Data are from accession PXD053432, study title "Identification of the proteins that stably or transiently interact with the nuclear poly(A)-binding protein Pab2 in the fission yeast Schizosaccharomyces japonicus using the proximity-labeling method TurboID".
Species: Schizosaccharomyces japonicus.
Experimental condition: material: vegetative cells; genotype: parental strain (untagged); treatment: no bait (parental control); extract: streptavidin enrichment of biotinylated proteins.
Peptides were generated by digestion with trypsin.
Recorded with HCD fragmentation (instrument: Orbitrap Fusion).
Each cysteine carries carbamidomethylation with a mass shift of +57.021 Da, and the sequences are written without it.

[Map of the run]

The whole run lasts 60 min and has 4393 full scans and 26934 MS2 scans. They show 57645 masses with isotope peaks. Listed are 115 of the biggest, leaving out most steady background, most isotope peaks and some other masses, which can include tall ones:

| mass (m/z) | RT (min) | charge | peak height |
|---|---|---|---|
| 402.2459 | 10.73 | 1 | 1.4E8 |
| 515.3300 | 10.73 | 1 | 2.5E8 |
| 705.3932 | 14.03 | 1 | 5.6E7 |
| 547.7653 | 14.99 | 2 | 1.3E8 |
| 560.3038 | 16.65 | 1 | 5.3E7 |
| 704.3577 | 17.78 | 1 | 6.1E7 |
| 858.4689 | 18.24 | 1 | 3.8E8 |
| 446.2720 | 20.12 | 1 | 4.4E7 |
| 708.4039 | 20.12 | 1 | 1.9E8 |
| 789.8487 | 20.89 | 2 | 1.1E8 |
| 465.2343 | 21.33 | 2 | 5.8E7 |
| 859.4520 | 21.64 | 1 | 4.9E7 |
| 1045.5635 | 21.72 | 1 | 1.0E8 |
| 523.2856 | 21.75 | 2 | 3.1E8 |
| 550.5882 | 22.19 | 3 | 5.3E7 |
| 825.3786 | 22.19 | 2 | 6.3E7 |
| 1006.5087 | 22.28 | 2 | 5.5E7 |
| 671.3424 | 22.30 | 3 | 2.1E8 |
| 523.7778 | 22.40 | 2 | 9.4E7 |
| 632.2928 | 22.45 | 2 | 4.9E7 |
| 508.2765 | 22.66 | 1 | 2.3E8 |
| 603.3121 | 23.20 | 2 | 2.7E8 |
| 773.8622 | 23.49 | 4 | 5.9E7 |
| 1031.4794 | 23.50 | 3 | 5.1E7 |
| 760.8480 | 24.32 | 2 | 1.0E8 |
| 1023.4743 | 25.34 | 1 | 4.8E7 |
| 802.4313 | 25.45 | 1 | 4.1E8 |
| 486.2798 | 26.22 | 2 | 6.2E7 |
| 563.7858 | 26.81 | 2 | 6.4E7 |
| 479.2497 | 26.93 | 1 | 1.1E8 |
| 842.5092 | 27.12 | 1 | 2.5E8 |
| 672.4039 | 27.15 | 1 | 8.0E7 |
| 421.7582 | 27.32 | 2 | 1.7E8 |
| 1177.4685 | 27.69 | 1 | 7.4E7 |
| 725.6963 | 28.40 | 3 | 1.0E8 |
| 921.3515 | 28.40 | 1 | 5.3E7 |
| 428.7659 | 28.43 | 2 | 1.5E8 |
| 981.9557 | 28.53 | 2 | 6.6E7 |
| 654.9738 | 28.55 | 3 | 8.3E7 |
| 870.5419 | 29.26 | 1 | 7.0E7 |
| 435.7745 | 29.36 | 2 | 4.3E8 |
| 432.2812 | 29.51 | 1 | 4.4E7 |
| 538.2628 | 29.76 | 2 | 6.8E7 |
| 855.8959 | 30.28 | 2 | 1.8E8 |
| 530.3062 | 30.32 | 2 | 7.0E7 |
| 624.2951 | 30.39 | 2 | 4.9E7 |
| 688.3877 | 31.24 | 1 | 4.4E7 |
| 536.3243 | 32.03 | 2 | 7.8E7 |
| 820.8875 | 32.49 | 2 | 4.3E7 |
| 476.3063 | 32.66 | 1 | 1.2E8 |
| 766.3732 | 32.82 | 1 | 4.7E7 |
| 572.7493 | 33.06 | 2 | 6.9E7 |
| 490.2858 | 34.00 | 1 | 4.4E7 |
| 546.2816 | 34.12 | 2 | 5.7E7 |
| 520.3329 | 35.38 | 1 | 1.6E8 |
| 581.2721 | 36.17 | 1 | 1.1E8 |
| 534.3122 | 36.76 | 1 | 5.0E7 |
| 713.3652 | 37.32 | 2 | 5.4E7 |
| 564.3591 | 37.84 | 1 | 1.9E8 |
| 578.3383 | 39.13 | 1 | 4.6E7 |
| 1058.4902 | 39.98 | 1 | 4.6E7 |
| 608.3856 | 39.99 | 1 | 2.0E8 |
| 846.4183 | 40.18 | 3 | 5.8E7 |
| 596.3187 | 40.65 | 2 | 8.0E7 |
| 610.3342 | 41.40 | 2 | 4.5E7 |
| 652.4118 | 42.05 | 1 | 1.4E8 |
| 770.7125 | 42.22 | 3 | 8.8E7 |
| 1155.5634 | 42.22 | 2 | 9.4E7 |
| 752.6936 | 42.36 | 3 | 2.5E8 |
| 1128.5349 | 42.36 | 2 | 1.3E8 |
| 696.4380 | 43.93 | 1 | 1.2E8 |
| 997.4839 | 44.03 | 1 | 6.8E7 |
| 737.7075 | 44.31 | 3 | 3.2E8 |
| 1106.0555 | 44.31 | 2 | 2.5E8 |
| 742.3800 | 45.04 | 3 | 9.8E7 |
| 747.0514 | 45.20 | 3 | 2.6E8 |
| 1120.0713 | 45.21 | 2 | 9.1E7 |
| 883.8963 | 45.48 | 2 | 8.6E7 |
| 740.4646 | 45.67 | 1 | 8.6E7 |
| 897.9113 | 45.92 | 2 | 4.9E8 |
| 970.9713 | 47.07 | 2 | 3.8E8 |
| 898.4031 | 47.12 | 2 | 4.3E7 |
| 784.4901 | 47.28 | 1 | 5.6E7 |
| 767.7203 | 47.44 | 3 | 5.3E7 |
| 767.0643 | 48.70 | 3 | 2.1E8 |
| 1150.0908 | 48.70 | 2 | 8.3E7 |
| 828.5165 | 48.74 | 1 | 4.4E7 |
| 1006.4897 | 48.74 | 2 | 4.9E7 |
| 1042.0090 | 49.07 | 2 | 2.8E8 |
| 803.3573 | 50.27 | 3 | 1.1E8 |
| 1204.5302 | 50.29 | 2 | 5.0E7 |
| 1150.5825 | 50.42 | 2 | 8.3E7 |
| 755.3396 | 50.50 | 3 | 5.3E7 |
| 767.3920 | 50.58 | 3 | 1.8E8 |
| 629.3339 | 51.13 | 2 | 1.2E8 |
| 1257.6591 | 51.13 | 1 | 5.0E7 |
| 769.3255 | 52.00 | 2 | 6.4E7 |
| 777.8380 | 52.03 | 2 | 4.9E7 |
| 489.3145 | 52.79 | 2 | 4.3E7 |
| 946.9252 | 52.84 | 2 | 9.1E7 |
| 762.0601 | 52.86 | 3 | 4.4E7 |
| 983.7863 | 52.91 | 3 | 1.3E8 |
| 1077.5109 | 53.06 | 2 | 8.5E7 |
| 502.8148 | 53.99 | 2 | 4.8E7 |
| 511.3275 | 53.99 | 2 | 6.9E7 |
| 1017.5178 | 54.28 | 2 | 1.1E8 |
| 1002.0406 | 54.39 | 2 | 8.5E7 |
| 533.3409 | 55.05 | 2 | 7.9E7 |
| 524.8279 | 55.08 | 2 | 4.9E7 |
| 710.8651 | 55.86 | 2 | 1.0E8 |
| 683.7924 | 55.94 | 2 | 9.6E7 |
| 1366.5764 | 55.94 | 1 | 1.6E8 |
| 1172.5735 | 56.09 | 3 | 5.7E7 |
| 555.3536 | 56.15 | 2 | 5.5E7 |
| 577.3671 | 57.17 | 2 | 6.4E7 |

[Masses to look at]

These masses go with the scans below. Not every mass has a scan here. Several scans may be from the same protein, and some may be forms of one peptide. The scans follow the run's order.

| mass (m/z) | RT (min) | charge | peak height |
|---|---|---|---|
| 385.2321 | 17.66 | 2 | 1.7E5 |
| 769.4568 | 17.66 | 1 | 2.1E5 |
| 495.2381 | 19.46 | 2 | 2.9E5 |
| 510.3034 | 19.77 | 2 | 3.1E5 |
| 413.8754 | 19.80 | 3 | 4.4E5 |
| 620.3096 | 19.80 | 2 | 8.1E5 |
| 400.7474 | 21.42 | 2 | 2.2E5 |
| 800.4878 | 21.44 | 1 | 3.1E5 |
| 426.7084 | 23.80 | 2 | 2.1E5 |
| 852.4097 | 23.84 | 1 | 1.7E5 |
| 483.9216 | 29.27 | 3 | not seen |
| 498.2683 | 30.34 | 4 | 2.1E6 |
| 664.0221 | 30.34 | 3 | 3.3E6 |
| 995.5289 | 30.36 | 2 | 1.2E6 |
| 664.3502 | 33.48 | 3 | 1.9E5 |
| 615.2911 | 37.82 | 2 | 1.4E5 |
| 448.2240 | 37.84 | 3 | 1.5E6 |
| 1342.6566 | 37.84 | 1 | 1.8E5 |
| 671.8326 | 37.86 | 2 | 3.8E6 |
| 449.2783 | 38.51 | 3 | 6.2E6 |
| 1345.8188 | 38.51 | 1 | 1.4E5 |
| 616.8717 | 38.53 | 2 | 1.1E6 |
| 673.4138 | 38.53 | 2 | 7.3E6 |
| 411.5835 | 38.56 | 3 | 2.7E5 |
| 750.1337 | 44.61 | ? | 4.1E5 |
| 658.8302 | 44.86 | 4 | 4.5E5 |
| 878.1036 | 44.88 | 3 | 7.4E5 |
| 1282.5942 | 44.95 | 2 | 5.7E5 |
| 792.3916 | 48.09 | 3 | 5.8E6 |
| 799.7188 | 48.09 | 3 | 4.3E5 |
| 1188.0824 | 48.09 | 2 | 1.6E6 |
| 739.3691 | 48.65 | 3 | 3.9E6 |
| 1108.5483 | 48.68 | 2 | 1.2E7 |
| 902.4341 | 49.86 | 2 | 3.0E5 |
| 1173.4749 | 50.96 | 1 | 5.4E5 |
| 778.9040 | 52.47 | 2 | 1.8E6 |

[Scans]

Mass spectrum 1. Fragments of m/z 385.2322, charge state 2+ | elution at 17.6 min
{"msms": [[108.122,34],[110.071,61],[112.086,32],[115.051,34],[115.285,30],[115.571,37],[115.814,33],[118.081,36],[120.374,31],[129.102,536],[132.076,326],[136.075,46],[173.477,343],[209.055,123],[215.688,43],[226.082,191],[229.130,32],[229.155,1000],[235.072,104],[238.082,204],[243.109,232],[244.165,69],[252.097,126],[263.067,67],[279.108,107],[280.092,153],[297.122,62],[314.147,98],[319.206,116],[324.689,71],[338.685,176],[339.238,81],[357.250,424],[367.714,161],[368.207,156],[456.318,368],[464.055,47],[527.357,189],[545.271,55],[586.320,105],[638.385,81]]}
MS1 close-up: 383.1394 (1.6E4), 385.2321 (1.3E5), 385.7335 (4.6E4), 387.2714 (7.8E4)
Putative peptide: NQAVKPL
How sure: 95%
Assigned peaks: 229.155 [y2], 357.250 [y3], 456.318 [y4], 527.357 [y5], 243.109 [b2], 314.147 [b3], 339.238 [y3-H2O], 638.385 [y6-NH3], 226.082 [b2-NH3], 297.122 [b3-NH3]

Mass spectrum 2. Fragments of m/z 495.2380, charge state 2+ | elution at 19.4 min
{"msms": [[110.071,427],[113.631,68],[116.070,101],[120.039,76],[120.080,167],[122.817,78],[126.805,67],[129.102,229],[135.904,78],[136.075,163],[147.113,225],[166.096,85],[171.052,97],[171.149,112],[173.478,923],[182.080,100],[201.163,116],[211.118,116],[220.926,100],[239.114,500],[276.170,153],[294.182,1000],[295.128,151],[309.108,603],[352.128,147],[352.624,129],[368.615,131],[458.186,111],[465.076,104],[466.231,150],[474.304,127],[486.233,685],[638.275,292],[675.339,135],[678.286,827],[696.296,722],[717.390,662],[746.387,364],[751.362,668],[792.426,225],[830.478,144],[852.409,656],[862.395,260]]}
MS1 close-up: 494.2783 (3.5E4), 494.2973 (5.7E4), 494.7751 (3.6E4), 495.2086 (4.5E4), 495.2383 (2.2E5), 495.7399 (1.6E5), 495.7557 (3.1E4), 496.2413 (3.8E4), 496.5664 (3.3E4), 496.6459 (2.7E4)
Putative peptide: HTLGDGDFK
How sure: 99%
Assigned peaks: 147.113 [y1], 294.182 [y2], 466.231 [y4], 638.275 [y6], 751.362 [y7], 852.409 [y8], 239.114 [b2], 696.296 [b7], 129.102 [y1-H2O], 276.170 [y2-H2O], 678.286 [b7-H2O], 211.118 [a2], 486.233 [parent-H2O^2], 110.071 [Imm-H], 120.080 [Imm-F]

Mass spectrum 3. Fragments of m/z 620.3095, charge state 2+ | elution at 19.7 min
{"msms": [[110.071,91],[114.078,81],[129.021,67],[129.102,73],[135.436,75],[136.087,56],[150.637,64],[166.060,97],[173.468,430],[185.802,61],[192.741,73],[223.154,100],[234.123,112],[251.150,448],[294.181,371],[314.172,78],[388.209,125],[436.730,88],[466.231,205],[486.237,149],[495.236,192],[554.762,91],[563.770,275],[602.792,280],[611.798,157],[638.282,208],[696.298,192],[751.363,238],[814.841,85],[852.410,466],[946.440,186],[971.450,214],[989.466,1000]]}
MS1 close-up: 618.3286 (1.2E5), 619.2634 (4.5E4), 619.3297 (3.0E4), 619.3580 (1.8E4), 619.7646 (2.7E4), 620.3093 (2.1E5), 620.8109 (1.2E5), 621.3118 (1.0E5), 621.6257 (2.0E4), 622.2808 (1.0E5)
Against scan 2, this peptide measures about 250.14 Da heavier. The peaks in common include scan 2's y2, y4, y6, y7 and y8. Moved by the same mass: that scan's b7 to 946.440 (b9 here).
Putative peptide: LHHTLGDGDFK
How sure: 99%
Assigned peaks: 294.181 [y2], 466.231 [y4], 638.282 [y6], 751.363 [y7], 852.410 [y8], 989.466 [y9], 495.236 [y9^2], 563.770 [y10^2], 251.150 [b2], 388.209 [b3], 946.440 [b9], 129.102 [y1-H2O], 971.450 [y9-H2O], 486.237 [y9-H2O^2], 554.762 [y10-H2O^2], 223.154 [a2], 611.798 [parent-NH3^2], 110.071 [Imm-H]

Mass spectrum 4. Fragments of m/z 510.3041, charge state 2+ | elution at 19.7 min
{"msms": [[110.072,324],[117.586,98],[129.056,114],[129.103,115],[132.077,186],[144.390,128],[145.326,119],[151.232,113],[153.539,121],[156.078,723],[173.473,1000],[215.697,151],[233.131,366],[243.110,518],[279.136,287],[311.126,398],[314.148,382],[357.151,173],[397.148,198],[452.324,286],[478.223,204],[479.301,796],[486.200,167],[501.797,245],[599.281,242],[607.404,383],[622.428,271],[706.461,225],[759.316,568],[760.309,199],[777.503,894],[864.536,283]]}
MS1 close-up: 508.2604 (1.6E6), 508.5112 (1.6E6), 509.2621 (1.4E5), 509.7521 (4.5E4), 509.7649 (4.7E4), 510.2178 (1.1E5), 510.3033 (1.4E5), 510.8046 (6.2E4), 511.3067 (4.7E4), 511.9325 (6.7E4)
Against scan 1, this peptide measures about 250.14 Da heavier. Shared peaks include scan 1's b2 and b3. Shifted by that mass: that scan's y2 to 479.301 (y4 here), y4 to 706.461 (y6 here), y5 to 777.503 (y7 here).
Putative peptide: NQAVKPLLH
How sure: 99%
Assigned peaks: 156.078 [y1], 479.301 [y4], 706.461 [y6], 777.503 [y7], 243.110 [b2], 314.148 [b3], 864.536 [b8], 501.797 [parent-NH3^2], 452.324 [int(KPLL)], 110.072 [Imm-H]

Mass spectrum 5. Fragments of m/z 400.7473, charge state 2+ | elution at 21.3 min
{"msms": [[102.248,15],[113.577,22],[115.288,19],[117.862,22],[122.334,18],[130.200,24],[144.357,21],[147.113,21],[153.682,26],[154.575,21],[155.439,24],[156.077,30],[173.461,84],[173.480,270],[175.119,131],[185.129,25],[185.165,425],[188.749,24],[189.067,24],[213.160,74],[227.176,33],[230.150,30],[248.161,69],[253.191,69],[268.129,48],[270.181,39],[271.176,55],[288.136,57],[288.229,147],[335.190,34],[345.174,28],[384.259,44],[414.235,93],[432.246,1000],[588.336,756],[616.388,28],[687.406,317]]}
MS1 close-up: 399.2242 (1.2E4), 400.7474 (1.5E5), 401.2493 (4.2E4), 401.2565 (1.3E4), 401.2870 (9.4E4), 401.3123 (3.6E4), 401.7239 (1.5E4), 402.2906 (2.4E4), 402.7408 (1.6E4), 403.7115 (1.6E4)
Putative peptide: IVGVPSTK
How sure: 99%
Assigned peaks: 147.113 [y1], 248.161 [y2], 335.190 [y3], 432.246 [y4], 588.336 [y6], 687.406 [y7], 213.160 [b2], 270.181 [b3], 230.150 [y2-H2O], 414.235 [y4-H2O], 185.165 [a2]

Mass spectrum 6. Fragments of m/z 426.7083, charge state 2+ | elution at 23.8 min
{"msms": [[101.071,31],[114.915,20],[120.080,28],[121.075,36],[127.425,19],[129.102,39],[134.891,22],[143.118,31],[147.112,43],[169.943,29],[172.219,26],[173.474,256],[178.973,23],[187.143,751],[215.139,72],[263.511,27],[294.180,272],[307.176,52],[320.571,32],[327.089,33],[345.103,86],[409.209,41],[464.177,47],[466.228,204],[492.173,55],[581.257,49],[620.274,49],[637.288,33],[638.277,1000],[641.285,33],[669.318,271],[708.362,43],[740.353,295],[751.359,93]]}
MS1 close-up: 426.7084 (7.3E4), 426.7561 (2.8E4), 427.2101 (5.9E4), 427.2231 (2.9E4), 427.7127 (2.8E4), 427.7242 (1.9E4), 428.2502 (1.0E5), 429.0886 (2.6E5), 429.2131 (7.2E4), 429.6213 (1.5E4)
Compared with scan 2, the neutral mass is about 137.06 Da lighter. Recurring here: that scan's y1, y2, y4, y6 and y7.
Putative peptide: TLGDGDFK
How sure: 99%
Assigned peaks: 147.112 [y1], 294.180 [y2], 409.209 [y3], 466.228 [y4], 581.257 [y5], 638.277 [y6], 751.359 [y7], 215.139 [b2], 129.102 [y1-H2O], 187.143 [a2], 345.103 [int(GDGD)], 120.080 [Imm-F]

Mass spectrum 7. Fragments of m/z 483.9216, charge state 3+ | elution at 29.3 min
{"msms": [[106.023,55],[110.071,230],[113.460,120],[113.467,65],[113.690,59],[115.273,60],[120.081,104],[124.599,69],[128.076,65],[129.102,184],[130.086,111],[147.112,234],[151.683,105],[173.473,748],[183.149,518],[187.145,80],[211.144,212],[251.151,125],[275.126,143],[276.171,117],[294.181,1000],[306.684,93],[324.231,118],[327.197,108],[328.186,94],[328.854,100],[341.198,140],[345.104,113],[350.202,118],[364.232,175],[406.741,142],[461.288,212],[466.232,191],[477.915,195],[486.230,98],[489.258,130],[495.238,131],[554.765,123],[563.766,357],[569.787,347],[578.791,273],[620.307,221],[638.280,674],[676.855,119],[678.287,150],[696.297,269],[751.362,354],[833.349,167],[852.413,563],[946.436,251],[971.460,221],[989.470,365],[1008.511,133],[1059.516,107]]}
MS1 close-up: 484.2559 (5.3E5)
Against scan 3, the neutral mass is about 210.14 Da heavier. Recurring here: that scan's y2, y4, y6, y7, y8, y9, y9^2 and y10^2. Moved by the same mass: scan 3's b2 to 461.288 (b4 here).
Putative peptide: PLLHHTLGDGDFK
How sure: 99%
Assigned peaks: 147.112 [y1], 294.181 [y2], 466.232 [y4], 638.280 [y6], 751.362 [y7], 852.413 [y8], 989.470 [y9], 495.238 [y9^2], 563.766 [y10^2], 620.307 [y11^2], 676.855 [y12^2], 211.144 [b2], 324.231 [b3], 461.288 [b4], 350.202 [b6^2], 406.741 [b7^2], 578.791 [b11^2], 129.102 [y1-H2O], 130.086 [y1-NH3], 276.171 [y2-H2O], 971.460 [y9-H2O], 486.230 [y9-H2O^2], 554.765 [y10-H2O^2], 341.198 [b6-H2O^2], 569.787 [b11-H2O^2], 183.149 [a2], 477.915 [parent-H2O^3], 251.151 [int(LH)], 275.126 [int(HH)], 345.104 [int(GDGD)], 364.232 [int(LLH)], 489.258 [int(LHHT)], 110.071 [Imm-H], 120.081 [Imm-F]

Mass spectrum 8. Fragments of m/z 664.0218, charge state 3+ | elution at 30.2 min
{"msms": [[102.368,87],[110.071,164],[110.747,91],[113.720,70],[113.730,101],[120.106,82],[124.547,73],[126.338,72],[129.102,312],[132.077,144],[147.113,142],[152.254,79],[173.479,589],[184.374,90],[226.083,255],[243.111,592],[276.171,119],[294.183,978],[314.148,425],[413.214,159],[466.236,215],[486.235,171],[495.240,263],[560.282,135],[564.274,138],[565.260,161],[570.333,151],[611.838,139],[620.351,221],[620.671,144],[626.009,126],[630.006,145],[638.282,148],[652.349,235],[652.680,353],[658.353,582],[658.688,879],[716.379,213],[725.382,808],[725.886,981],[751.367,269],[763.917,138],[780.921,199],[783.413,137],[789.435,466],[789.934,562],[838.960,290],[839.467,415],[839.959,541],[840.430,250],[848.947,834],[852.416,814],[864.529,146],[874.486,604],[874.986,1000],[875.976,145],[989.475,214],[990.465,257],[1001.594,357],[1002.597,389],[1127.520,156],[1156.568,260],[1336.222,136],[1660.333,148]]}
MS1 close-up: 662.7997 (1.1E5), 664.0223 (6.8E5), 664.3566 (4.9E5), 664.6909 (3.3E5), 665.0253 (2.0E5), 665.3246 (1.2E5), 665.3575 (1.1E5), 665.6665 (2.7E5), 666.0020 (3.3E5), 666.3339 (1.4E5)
Compared with scan 7, this peptide measures about 540.30 Da heavier. Recurring here: scan 7's y1, y2, y4, y6, y7, y8, y9 and y9^2. Moved by the same mass, divided by the ion's charge: that scan's b3 to 864.529 (b8 here), b4 to 1001.594 (b9 here), b6^2 to 620.351 (b11^2 here), b11^2 to 848.947 (b16^2 here).
Putative peptide: NQAVKPLLHHTLGDGDFK
How sure: 99%
Assigned peaks: 147.113 [y1], 294.183 [y2], 466.236 [y4], 638.282 [y6], 751.367 [y7], 852.416 [y8], 989.475 [y9], 495.240 [y9^2], 725.382 [y13^2], 789.435 [y14^2], 838.960 [y15^2], 874.486 [y16^2], 626.009 [y17^3], 243.111 [b2], 314.148 [b3], 413.214 [b4], 864.529 [b8], 1001.594 [b9], 620.351 [b11^2], 848.947 [b16^2], 129.102 [y1-H2O], 276.171 [y2-H2O], 486.235 [y9-H2O^2], 716.379 [y13-H2O^2], 780.921 [y14-NH3^2], 226.083 [b2-NH3], 611.838 [b11-NH3^2], 840.430 [b16-NH3^2], 658.353 [parent-NH3^3], 110.071 [Imm-H], 658.688 [parent-NH3^3 13C], 725.886 [y13^2 13C], 789.934 [y14^2 13C], 839.467 [y15^2 13C], 874.986 [y16^2 13C], 1002.597 [b9 13C]

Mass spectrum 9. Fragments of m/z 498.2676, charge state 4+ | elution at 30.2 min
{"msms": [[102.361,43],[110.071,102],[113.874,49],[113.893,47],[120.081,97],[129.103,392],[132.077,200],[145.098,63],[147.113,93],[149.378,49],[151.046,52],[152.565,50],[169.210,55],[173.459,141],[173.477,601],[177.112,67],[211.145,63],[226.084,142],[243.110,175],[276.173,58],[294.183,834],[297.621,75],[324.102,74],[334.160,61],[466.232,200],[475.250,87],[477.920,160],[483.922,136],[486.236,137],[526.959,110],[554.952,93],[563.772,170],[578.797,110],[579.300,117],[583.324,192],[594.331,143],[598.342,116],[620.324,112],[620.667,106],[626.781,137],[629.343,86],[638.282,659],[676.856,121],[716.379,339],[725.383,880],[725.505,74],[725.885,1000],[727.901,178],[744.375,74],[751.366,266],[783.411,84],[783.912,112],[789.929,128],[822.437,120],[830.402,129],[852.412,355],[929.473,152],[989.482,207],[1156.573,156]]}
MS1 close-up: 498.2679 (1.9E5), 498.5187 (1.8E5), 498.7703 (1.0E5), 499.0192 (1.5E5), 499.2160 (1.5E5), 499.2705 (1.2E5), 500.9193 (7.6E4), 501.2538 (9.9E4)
The same neutral mass as scan 8, in a different charge state and at about the same time. The peaks in common include that scan's y1, y2, y4, y6, y7, y8, y9 and y13^2.
Putative peptide: NQAVKPLLHHTLGDGDFK
How sure: 99%
Assigned peaks: 147.113 [y1], 294.183 [y2], 466.232 [y4], 638.282 [y6], 751.366 [y7], 852.412 [y8], 989.482 [y9], 563.772 [y10^2], 676.856 [y12^2], 725.383 [y13^2], 483.922 [y13^3], 583.324 [y16^3], 243.110 [b2], 129.103 [y1-H2O], 276.173 [y2-H2O], 486.236 [y9-H2O^2], 716.379 [y13-H2O^2], 226.084 [b2-NH3], 211.145 [int(PL)], 110.071 [Imm-H], 120.081 [Imm-F], 725.885 [y13^2 13C]

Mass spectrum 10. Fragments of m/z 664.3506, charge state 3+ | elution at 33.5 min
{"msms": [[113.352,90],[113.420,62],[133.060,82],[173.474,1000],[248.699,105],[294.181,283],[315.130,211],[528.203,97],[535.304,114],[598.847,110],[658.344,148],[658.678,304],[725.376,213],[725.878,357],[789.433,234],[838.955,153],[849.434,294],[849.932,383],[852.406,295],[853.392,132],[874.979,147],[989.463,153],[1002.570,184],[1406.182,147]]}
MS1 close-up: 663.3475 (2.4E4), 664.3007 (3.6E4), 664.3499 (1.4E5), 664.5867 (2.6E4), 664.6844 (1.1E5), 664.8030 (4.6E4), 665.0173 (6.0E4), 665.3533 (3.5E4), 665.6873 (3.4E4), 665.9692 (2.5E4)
Relative to scan 8, this peptide measures about 0.99 Da heavier. The peaks in common include scan 8's y2, y8, y9, y13^2, y14^2 and y15^2. Moved by the same mass, divided by the ion's charge: that scan's b3 to 315.130, b9 to 1002.570, b16^2 to 849.434.
Putative peptide: N(deam)QAVKPLLHHTLGDGDFK
How sure: 55%
Also possible: NQ(deam)AVKPLLHHTLGDGDFK [25%]
These differ only in where the modification sits.
Assigned peaks (best match): 294.181 [y2], 852.406 [y8], 989.463 [y9], 725.376 [y13^2], 789.433 [y14^2], 838.955 [y15^2], 315.130 [b3], 1002.570 [b9], 849.434 [b16^2], 658.344 [parent-H2O^3], 658.678 [parent-NH3^3], 725.878 [y13^2 13C], 849.932 [b16^2 13C]

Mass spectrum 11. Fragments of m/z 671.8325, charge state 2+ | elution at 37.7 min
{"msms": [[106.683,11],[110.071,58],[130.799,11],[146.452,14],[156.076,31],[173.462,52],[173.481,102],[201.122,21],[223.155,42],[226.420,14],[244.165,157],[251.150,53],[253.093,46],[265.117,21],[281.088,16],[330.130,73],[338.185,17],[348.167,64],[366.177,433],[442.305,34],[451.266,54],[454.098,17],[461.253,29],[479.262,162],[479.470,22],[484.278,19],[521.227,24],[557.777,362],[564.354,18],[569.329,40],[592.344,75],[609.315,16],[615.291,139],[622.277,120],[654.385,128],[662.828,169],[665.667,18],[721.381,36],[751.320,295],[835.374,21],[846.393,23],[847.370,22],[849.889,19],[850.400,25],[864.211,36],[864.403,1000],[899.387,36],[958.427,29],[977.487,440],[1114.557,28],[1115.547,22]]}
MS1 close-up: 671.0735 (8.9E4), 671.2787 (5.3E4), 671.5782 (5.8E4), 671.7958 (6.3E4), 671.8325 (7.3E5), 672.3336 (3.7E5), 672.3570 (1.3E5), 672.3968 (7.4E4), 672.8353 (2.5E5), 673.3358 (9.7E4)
Putative peptide: IDHILETCWR
How sure: 99%
Assigned peaks: 521.227 [y3], 622.277 [y4], 751.320 [y5], 864.403 [y6], 977.487 [y7], 557.777 [y8^2], 615.291 [y9^2], 366.177 [b3], 479.262 [b4], 592.344 [b5], 846.393 [y6-H2O], 847.370 [y6-NH3], 348.167 [b3-H2O], 461.253 [b4-H2O], 201.122 [a2], 338.185 [a3], 451.266 [a4], 564.354 [a5], 662.828 [parent-H2O^2], 223.155 [int(HI-CO)], 251.150 [int(HI)], 253.093 [int(DH)], 110.071 [Imm-H]

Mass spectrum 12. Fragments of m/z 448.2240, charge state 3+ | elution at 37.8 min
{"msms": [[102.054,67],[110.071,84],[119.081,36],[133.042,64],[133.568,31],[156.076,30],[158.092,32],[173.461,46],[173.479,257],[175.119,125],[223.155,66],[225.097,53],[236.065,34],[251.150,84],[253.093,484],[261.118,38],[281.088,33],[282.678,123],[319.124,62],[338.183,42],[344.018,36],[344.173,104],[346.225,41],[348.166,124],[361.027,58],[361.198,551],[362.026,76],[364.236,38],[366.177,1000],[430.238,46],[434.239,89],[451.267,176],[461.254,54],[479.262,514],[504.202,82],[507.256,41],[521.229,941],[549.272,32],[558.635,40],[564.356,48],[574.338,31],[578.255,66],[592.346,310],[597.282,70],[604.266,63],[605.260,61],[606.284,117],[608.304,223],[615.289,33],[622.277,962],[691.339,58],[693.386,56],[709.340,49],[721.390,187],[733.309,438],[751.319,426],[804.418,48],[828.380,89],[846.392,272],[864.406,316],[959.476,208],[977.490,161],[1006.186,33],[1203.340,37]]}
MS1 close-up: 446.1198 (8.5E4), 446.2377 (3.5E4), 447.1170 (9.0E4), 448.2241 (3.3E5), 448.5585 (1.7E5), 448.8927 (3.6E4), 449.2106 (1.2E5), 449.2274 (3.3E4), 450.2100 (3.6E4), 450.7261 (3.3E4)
The same neutral mass as scan 11, in a different charge state and at about the same time. Recurring here: scan 11's b4, b5, y3, y4, y5, y6, y7 and y9^2.
Putative peptide: IDHILETCWR
How sure: 99%
Assigned peaks: 175.119 [y1], 361.198 [y2], 521.229 [y3], 261.118 [y3^2], 622.277 [y4], 751.319 [y5], 864.406 [y6], 977.490 [y7], 615.289 [y9^2], 366.177 [b3], 479.262 [b4], 592.346 [b5], 721.390 [b6], 158.092 [y1-NH3], 344.173 [y2-NH3], 504.202 [y3-NH3], 604.266 [y4-H2O], 733.309 [y5-H2O], 846.392 [y6-H2O], 959.476 [y7-H2O], 606.284 [y9-H2O^2], 348.166 [b3-H2O], 461.254 [b4-H2O], 574.338 [b5-H2O], 804.418 [b7-H2O], 338.183 [a3], 451.267 [a4], 223.155 [int(HI-CO)], 225.097 [int(DH-CO)], 251.150 [int(HI)], 253.093 [int(DH)], 364.236 [int(HIL)], 102.054 [Imm-E], 110.071 [Imm-H], 133.042 [Imm-C(cam)]

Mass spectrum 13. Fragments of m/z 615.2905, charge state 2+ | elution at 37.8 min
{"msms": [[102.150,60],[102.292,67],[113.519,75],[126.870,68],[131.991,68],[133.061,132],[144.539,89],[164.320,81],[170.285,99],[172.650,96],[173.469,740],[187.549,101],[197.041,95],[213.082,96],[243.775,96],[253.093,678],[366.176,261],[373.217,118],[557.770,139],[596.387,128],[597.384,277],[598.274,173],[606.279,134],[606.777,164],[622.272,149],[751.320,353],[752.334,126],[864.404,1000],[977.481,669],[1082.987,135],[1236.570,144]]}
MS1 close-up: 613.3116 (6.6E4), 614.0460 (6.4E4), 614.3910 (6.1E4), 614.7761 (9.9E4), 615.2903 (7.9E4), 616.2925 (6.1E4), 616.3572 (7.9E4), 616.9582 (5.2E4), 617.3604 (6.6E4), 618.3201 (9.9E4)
Relative to scan 12, this peptide measures about 113.08 Da lighter. The two peak together, so the shorter may have broken off the longer in the ion source. The peaks in common include scan 12's y4, y5, y6 and y7. Shifted by that mass: scan 12's b3 to 253.093 (b2 here), b4 to 366.176 (b3 here).
Putative peptide: DHILETCWR
How sure: 99%
Assigned peaks: 622.272 [y4], 751.320 [y5], 864.404 [y6], 977.481 [y7], 557.770 [y8^2], 253.093 [b2], 366.176 [b3], 606.279 [parent-H2O^2], 606.777 [parent-NH3^2]

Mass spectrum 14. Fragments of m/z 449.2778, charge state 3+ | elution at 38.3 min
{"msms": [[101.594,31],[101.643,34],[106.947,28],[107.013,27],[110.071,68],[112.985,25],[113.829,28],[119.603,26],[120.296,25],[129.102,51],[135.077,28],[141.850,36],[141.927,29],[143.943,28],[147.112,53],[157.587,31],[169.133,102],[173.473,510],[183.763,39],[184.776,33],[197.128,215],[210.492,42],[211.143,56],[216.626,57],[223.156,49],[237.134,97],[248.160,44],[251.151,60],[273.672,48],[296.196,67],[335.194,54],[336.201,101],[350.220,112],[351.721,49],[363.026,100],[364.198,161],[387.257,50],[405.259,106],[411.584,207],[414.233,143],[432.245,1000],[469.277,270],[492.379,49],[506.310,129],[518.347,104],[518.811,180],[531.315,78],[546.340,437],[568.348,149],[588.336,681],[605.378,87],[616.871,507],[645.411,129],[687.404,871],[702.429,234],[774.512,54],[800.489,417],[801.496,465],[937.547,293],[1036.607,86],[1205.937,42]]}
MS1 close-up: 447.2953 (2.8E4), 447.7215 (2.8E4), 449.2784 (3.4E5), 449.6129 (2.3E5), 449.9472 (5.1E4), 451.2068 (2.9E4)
Against scan 5, the neutral mass is about 545.33 Da heavier. Shared peaks include that scan's y1, y2, y3, y4, y6 and y7.
Putative peptide: IPVVHIVGVPSTK
How sure: 99%
Assigned peaks: 147.112 [y1], 248.160 [y2], 335.194 [y3], 432.245 [y4], 216.626 [y4^2], 531.315 [y5], 588.336 [y6], 687.404 [y7], 800.489 [y8], 937.547 [y9], 469.277 [y9^2], 1036.607 [y10], 518.811 [y10^2], 568.348 [y11^2], 616.871 [y12^2], 411.584 [y12^3], 211.143 [b2], 546.340 [b5], 273.672 [b5^2], 129.102 [y1-H2O], 414.233 [y4-H2O], 518.347 [a5], 169.133 [int(PV-CO)], 197.128 [int(PV)], 223.156 [int(HI-CO)], 237.134 [int(VH)], 251.151 [int(HI)], 296.196 [int(PVV)], 336.201 [int(VVH)], 350.220 [int(VHI)], 645.411 [int(PVVHIV)], 110.071 [Imm-H]

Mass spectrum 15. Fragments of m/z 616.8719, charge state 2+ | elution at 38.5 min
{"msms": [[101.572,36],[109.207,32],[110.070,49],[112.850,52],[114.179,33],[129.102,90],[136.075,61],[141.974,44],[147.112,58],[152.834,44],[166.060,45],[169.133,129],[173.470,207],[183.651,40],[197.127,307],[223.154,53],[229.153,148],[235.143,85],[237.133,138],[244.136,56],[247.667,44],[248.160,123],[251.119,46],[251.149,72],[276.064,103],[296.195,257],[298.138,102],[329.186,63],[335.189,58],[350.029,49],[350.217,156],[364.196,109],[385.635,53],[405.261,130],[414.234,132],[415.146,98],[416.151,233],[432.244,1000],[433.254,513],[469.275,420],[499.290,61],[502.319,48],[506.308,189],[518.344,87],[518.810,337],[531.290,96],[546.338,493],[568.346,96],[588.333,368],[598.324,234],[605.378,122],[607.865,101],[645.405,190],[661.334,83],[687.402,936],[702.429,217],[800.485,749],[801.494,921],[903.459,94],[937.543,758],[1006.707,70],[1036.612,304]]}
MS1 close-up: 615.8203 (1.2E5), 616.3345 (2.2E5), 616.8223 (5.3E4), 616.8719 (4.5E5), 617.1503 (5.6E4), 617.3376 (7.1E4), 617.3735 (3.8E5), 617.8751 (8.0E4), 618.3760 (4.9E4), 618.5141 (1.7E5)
Against scan 14, this peptide measures about 113.08 Da lighter. The two peak together, so the shorter may have broken off the longer in the ion source. Shared peaks include scan 14's y6, y7, y8, y9, y9^2, y10, y10^2 and y11^2. Moved by the same mass: scan 14's b5 to 433.254 (b4 here).
Putative peptide: PVVHIVGVPSTK
How sure: 99%
Assigned peaks: 147.112 [y1], 248.160 [y2], 335.189 [y3], 432.244 [y4], 588.333 [y6], 687.402 [y7], 800.485 [y8], 937.543 [y9], 469.275 [y9^2], 1036.612 [y10], 518.810 [y10^2], 568.346 [y11^2], 197.127 [b2], 296.195 [b3], 433.254 [b4], 546.338 [b5], 645.405 [b6], 702.429 [b7], 801.494 [b8], 129.102 [y1-H2O], 414.234 [y4-H2O], 169.133 [a2], 405.261 [a4], 518.344 [a5], 607.865 [parent-H2O^2], 223.154 [int(HI-CO)], 237.133 [int(VH)], 251.149 [int(HI)], 350.217 [int(VHI)], 110.070 [Imm-H]

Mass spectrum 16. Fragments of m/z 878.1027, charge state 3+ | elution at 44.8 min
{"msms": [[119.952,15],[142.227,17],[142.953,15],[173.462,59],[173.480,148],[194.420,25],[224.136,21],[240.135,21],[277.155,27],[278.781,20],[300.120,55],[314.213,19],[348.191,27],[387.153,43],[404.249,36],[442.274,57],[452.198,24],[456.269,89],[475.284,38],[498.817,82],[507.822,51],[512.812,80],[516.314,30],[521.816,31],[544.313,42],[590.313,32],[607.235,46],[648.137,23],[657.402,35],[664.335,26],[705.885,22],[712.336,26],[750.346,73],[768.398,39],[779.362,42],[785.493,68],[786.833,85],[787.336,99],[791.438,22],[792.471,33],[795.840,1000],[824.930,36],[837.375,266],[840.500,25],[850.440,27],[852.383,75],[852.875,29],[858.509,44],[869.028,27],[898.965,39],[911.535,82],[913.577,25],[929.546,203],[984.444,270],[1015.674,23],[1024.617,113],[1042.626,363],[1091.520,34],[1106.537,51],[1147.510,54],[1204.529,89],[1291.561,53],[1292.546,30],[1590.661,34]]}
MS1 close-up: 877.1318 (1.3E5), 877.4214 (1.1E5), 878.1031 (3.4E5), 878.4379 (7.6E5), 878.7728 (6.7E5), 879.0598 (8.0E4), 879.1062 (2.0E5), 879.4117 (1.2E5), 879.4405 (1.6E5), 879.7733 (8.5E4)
Putative peptide: EKKPVYLAIPSDSGYFSCDASGLK
How sure: 99%
Assigned peaks: 404.249 [y4], 475.284 [y5], 590.313 [y6], 750.346 [y7], 837.375 [y8], 984.444 [y9], 1147.510 [y10], 1204.529 [y11], 1291.561 [y12], 1590.661 [y15], 795.840 [y15^2], 852.383 [y16^2], 858.509 [b7], 929.546 [b8], 1042.626 [b9], 521.816 [b9^2], 824.930 [b15^2], 786.833 [y15-H2O^2], 240.135 [b2-H2O], 840.500 [b7-H2O], 911.535 [b8-H2O], 456.269 [b8-H2O^2], 1024.617 [b9-H2O], 512.812 [b9-H2O^2], 705.885 [b13-H2O^2], 277.155 [int(YL)], 300.120 [int(PSD)], 348.191 [int(YLA)], 387.153 [int(PSDS)], 544.313 [int(PVYLA)], 607.235 [int(PSDSGY)], 787.336 [y15-H2O^2 13C]

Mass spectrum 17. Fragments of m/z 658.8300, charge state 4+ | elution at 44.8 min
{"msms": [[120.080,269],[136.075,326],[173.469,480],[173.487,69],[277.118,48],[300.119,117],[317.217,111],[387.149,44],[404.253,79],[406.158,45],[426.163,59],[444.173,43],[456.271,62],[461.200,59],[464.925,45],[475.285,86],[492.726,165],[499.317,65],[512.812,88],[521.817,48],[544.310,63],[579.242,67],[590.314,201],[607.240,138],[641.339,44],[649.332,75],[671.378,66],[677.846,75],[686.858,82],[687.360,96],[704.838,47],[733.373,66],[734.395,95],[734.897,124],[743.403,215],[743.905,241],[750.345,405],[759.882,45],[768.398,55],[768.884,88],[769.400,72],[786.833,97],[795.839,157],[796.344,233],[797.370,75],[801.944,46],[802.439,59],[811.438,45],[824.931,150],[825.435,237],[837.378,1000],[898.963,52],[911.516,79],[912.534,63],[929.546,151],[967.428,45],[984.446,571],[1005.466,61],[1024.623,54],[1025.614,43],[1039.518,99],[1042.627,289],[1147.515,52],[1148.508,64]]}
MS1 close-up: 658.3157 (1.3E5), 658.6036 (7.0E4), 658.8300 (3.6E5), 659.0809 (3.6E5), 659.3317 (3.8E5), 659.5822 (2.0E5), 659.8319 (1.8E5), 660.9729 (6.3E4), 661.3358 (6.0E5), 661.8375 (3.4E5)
The same neutral mass as scan 16, at another charge and at about the same time. Shared peaks include scan 16's y4, y5, y6, y7, y8, y9, y10 and y15^2.
Putative peptide: EKKPVYLAIPSDSGYFSCDASGLK
How sure: 90%
Assigned peaks: 317.217 [y3], 404.253 [y4], 475.285 [y5], 590.314 [y6], 750.345 [y7], 837.378 [y8], 984.446 [y9], 492.726 [y9^2], 1147.515 [y10], 795.839 [y15^2], 929.546 [b8], 1042.627 [b9], 521.817 [b9^2], 671.378 [b12^2], 743.403 [b14^2], 824.931 [b15^2], 967.428 [y9-NH3], 786.833 [y15-H2O^2], 456.271 [b8-H2O^2], 1024.623 [b9-H2O], 1025.614 [b9-NH3], 512.812 [b9-H2O^2], 734.395 [b14-H2O^2], 734.897 [b14-NH3^2], 300.119 [int(PSD)], 387.149 [int(PSDS)], 444.173 [int(PSDSG)], 544.310 [int(PVYLA)], 607.240 [int(PSDSGY)], 120.080 [Imm-F], 136.075 [Imm-Y], 743.905 [b14^2 13C], 796.344 [y15^2 13C], 825.435 [b15^2 13C]

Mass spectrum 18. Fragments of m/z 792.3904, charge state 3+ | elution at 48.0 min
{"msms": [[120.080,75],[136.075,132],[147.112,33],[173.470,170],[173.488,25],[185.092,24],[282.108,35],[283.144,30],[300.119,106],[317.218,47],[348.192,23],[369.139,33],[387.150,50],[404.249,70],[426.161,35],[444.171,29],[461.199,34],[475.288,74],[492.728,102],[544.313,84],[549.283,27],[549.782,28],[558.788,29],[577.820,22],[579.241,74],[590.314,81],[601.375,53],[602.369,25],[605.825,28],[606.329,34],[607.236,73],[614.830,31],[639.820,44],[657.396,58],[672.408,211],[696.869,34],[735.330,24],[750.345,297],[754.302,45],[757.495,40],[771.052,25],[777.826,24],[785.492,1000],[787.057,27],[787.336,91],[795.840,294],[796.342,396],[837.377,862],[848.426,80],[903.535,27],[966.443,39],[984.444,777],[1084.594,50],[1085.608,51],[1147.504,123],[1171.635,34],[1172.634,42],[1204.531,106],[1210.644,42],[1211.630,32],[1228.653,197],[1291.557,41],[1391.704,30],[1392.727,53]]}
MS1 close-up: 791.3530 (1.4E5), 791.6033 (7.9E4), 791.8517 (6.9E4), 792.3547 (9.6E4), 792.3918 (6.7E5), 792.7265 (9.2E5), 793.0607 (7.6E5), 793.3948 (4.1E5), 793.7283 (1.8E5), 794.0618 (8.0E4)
Against scan 16, the neutral mass is about 257.14 Da lighter. The peaks in common include scan 16's y6, y7, y8, y9, y10, y11, y12 and y15^2. Moved by the same mass: that scan's b7 to 601.375 (b5 here), b8 to 672.408 (b6 here), b9 to 785.492 (b7 here).
Putative peptide: KPVYLAIPSDSGYFSCDASGLK
How sure: 99%
Assigned peaks: 147.112 [y1], 317.218 [y3], 404.249 [y4], 475.288 [y5], 590.314 [y6], 750.345 [y7], 837.377 [y8], 984.444 [y9], 492.728 [y9^2], 1147.504 [y10], 1204.531 [y11], 1291.557 [y12], 795.840 [y15^2], 601.375 [b5], 672.408 [b6], 785.492 [b7], 1084.594 [b10], 1171.635 [b11], 1228.653 [b12], 614.830 [b12^2], 1391.704 [b13], 966.443 [y9-H2O], 787.336 [y15-NH3^2], 1210.644 [b12-H2O], 1211.630 [b12-NH3], 605.825 [b12-H2O^2], 757.495 [a7], 185.092 [int(PS)], 282.108 [int(PSD-H2O)], 300.119 [int(PSD)], 348.192 [int(YLA)], 387.150 [int(PSDS)], 444.171 [int(PSDSG)], 544.313 [int(PVYLA)], 607.236 [int(PSDSGY)], 657.396 [int(PVYLAI)], 120.080 [Imm-F], 136.075 [Imm-Y], 606.329 [b12-H2O^2 13C], 796.342 [y15^2 13C], 1172.634 [b11 13C]

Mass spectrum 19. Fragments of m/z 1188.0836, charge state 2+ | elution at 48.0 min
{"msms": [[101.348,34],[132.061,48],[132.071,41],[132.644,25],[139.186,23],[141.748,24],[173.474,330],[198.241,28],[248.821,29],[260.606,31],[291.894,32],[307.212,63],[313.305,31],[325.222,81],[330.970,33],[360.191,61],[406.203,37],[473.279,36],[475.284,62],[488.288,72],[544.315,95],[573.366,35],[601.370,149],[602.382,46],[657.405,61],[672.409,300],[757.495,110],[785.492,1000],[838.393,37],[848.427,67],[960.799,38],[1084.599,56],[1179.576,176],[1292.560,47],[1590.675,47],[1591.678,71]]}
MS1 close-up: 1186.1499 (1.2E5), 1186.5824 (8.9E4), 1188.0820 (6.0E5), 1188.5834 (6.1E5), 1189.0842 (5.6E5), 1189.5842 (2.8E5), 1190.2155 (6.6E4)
The same neutral mass as scan 18, at another charge and at about the same time. Recurring here: that scan's b5, b6, b7, b10 and y5.
Putative peptide: KPVYLAIPSDSGYFSCDASGLK
How sure: 90%
Assigned peaks: 475.284 [y5], 1590.675 [y15], 325.222 [b3], 488.288 [b4], 601.370 [b5], 672.409 [b6], 785.492 [b7], 1084.599 [b10], 307.212 [b3-H2O], 757.495 [a7], 1179.576 [parent-NH3^2], 360.191 [int(PVY)], 473.279 [int(PVYL)], 544.315 [int(PVYLA)], 1591.678 [y15 13C]

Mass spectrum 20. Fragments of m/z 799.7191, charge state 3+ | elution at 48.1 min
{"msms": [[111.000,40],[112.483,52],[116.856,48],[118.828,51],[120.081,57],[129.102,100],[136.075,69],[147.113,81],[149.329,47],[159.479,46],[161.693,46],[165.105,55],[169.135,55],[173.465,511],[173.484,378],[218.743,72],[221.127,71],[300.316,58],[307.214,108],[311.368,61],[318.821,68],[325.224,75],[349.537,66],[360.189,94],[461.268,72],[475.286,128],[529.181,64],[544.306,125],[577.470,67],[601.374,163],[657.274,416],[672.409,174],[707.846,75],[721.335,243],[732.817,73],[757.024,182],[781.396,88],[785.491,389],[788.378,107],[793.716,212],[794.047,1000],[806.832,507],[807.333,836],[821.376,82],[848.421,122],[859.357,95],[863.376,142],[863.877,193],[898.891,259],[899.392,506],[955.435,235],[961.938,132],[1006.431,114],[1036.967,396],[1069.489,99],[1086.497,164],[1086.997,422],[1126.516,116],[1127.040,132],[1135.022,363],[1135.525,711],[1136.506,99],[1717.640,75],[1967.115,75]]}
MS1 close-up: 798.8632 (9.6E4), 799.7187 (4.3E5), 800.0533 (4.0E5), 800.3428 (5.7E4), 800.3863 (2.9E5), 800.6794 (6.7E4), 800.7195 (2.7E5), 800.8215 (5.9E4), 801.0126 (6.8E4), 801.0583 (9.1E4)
Compared with scan 19, this peptide measures about 21.98 Da heavier. The peaks in common include that scan's b3, b5, b6, b7 and y5.
Putative peptide: KPVYLAIPSDSGYFSCDASGLK with a sodium ion in place of a proton (+21.982 Da); the site is not settled
How sure: 90%
Assigned peaks: 147.113 [y1], 475.286 [y5], 859.357 [y8], 1006.431 [y9], 657.274 [y12^2], 806.832 [y15^2], 863.376 [y16^2], 898.891 [y17^2], 955.435 [y18^2], 1036.967 [y19^2], 1086.497 [y20^2], 1135.022 [y21^2], 757.024 [y21^3], 325.224 [b3], 601.374 [b5], 672.409 [b6], 785.491 [b7], 961.938 [b17^2], 1069.489 [b20^2], 129.102 [y1-H2O], 1126.516 [y21-NH3^2], 307.214 [b3-H2O], 793.716 [parent-H2O^3], 794.047 [parent-NH3^3], 360.189 [int(PVY)], 120.081 [Imm-F], 136.075 [Imm-Y], 807.333 [y15^2 13C], 863.877 [y16^2 13C], 899.392 [y17^2 13C], 1135.525 [y21^2 13C]

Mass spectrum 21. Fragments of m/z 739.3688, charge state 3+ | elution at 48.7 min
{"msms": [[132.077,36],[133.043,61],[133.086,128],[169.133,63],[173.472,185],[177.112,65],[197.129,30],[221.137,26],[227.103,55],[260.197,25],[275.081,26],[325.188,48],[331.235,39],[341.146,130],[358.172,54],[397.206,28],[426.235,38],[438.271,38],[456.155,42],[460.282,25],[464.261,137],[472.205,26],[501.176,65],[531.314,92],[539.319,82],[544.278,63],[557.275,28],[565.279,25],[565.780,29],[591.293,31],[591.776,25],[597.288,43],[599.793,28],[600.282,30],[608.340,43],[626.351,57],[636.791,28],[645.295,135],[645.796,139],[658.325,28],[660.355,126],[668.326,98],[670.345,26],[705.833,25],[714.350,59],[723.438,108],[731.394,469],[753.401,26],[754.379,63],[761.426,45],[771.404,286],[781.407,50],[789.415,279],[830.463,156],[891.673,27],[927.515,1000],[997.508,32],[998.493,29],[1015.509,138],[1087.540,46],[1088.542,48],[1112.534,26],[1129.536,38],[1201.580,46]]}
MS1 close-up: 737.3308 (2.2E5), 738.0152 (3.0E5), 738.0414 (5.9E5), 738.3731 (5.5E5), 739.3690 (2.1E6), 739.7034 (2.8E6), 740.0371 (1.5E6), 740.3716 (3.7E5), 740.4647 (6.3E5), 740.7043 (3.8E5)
Putative peptide: TPLNLSYPENCPVAEAEALK
How sure: 98%
Assigned peaks: 260.197 [y2], 331.235 [y3], 460.282 [y4], 531.314 [y5], 660.355 [y6], 731.394 [y7], 830.463 [y8], 927.515 [y9], 464.261 [y9^2], 1087.540 [y10], 544.278 [y10^2], 1201.580 [y11], 714.350 [y13^2], 426.235 [b4], 539.319 [b5], 626.351 [b6], 789.415 [b7], 1015.509 [b9], 705.833 [y13-NH3^2], 608.340 [b6-H2O], 771.404 [b7-H2O], 997.508 [b9-H2O], 998.493 [b9-NH3], 1112.534 [b10-NH3], 169.133 [int(PV-CO)], 197.129 [int(PV)], 227.103 [int(PE)], 275.081 [int(NC)], 325.188 [int(PLN)], 341.146 [int(PEN)], 397.206 [int(PVAE)], 438.271 [int(PLNL)], 501.176 [int(PENC)], 597.288 [int(PVAEAE)], 133.043 [Imm-C(cam)], 1088.542 [y10 13C]

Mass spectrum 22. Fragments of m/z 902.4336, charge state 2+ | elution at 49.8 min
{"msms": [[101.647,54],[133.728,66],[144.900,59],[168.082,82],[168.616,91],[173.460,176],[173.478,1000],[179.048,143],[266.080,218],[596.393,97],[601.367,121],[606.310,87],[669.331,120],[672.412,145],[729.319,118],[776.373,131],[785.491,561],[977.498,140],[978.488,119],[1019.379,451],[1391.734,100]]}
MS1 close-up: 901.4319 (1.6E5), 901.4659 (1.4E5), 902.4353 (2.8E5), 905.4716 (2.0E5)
Compared with scan 18, this peptide measures about 571.30 Da lighter. Recurring here: that scan's b5, b6, b7 and b13. Moved by the same mass: scan 18's y7 to 179.048 (y1 here), y8 to 266.080 (y2 here).
Putative peptide: KPVYLAIPSDSGYFSC
How sure: 90%
Assigned peaks: 179.048 [y1], 266.080 [y2], 1019.379 [y9], 601.367 [b5], 672.412 [b6], 785.491 [b7], 1391.734 [b13], 606.310 [b12-NH3^2]

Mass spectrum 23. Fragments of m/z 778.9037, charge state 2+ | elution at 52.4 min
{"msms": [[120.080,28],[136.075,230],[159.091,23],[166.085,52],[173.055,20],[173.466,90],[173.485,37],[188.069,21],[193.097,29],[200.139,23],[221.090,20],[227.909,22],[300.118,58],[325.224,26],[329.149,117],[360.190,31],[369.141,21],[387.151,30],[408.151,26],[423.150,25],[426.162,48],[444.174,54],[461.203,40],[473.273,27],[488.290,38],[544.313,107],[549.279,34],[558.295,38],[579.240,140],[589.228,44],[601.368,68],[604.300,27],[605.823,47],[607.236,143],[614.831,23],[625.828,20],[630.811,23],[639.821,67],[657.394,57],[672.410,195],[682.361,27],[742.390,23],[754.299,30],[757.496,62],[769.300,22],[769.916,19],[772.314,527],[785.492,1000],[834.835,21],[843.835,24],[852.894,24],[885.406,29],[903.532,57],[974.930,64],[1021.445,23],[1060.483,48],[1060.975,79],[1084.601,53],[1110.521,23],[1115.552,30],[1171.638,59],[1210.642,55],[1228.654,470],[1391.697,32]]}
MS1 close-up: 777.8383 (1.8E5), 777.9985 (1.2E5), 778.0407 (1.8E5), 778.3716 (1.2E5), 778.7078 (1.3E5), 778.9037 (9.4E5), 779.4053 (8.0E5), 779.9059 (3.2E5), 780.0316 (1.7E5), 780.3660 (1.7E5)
Relative to scan 22, this peptide measures about 247.06 Da lighter. The peaks in common include that scan's b5, b6 and b7. Shifted by that mass: that scan's y9 to 772.314 (y7 here).
Putative peptide: KPVYLAIPSDSGYF
How sure: 99%
Assigned peaks: 166.085 [y1], 329.149 [y2], 772.314 [y7], 885.406 [y8], 325.224 [b3], 488.290 [b4], 601.368 [b5], 672.410 [b6], 785.492 [b7], 1084.601 [b10], 1171.638 [b11], 1228.654 [b12], 614.831 [b12^2], 1391.697 [b13], 754.299 [y7-H2O], 1210.642 [b12-H2O], 605.823 [b12-H2O^2], 757.496 [a7], 193.097 [int(GY-CO)], 221.090 [int(GY)], 300.118 [int(PSD)], 360.190 [int(PVY)], 387.151 [int(PSDS)], 423.150 [int(DSGY)], 444.174 [int(PSDSG)], 473.273 [int(PVYL)], 544.313 [int(PVYLA)], 607.236 [int(PSDSGY)], 657.394 [int(PVYLAI)], 120.080 [Imm-F], 136.075 [Imm-Y]

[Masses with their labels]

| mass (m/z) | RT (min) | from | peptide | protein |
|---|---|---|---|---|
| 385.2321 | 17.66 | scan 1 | NQAVKPL | Pyruvate decarboxylase (B6K7W8) |
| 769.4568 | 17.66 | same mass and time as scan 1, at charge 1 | NQAVKPL | Pyruvate decarboxylase (B6K7W8) |
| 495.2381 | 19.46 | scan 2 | HTLGDGDFK | Pyruvate decarboxylase (B6K7W8) |
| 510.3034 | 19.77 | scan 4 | NQAVKPLLH | Pyruvate decarboxylase (B6K7W8) |
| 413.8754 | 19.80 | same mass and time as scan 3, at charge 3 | LHHTLGDGDFK | Pyruvate decarboxylase (B6K7W8) |
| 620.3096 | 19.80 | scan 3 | LHHTLGDGDFK | Pyruvate decarboxylase (B6K7W8) |
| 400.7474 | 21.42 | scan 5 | IVGVPSTK | Pyruvate decarboxylase (B6K7W8) |
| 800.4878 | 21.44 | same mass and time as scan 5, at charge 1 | IVGVPSTK | Pyruvate decarboxylase (B6K7W8) |
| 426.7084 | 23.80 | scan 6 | TLGDGDFK | Pyruvate decarboxylase (B6K7W8) |
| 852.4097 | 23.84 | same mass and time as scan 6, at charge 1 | TLGDGDFK | Pyruvate decarboxylase (B6K7W8) |
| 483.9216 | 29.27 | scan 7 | PLLHHTLGDGDFK | Pyruvate decarboxylase (B6K7W8) |
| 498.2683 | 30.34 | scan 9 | NQAVKPLLHHTLGDGDFK | Pyruvate decarboxylase (B6K7W8) |
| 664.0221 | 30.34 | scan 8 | NQAVKPLLHHTLGDGDFK | Pyruvate decarboxylase (B6K7W8) |
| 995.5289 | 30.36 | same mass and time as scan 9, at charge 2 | NQAVKPLLHHTLGDGDFK | Pyruvate decarboxylase (B6K7W8) |
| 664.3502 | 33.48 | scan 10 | N(deam)QAVKPLLHHTLGDGDFK (site uncertain) | Pyruvate decarboxylase (B6K7W8) |
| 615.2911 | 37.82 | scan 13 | DHILETCWR | Pyruvate decarboxylase (B6K7W8) |
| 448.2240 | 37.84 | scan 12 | IDHILETCWR | Pyruvate decarboxylase (B6K7W8) |
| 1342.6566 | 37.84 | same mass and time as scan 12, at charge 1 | IDHILETCWR | Pyruvate decarboxylase (B6K7W8) |
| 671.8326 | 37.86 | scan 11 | IDHILETCWR | Pyruvate decarboxylase (B6K7W8) |
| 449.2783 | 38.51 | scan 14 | IPVVHIVGVPSTK | Pyruvate decarboxylase (B6K7W8) |
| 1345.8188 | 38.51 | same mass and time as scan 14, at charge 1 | IPVVHIVGVPSTK | Pyruvate decarboxylase (B6K7W8) |
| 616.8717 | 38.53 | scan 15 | PVVHIVGVPSTK | Pyruvate decarboxylase (B6K7W8) |
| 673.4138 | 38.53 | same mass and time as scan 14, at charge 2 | IPVVHIVGVPSTK | Pyruvate decarboxylase (B6K7W8) |
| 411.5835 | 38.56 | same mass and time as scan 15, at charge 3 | PVVHIVGVPSTK | Pyruvate decarboxylase (B6K7W8) |
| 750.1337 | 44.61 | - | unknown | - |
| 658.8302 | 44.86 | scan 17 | EKKPVYLAIPSDSGYFSCDASGLK | Pyruvate decarboxylase (B6K7W8) |
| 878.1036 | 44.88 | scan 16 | EKKPVYLAIPSDSGYFSCDASGLK | Pyruvate decarboxylase (B6K7W8) |
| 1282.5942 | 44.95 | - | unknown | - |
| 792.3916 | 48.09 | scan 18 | KPVYLAIPSDSGYFSCDASGLK | Pyruvate decarboxylase (B6K7W8) |
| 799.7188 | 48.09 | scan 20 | KPVYLAIPSDSGYFSCDASGLK, carrying a sodium ion in place of a proton (+21.982 Da) at an undetermined site | Pyruvate decarboxylase (B6K7W8) |
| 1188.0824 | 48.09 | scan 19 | KPVYLAIPSDSGYFSCDASGLK | Pyruvate decarboxylase (B6K7W8) |
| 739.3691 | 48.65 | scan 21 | TPLNLSYPENCPVAEAEALK | Pyruvate decarboxylase (B6K7W8) |
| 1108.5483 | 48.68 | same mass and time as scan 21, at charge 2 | TPLNLSYPENCPVAEAEALK | Pyruvate decarboxylase (B6K7W8) |
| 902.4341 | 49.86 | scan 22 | KPVYLAIPSDSGYFSC | Pyruvate decarboxylase (B6K7W8) |
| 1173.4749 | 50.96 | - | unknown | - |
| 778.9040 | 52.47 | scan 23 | KPVYLAIPSDSGYF | Pyruvate decarboxylase (B6K7W8) |

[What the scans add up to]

- Scans 1, 2, 3, 4, 5, 6, 7, 8, 9, 10, 11, 12, 13, 14, 15, 16, 17, 18, 19, 20, 21, 22 and 23: 17 peptides of Pyruvate decarboxylase (SJAG_04842, B6K7W8). These scans cover residues 97-127 and 153-206 of its 571 residues.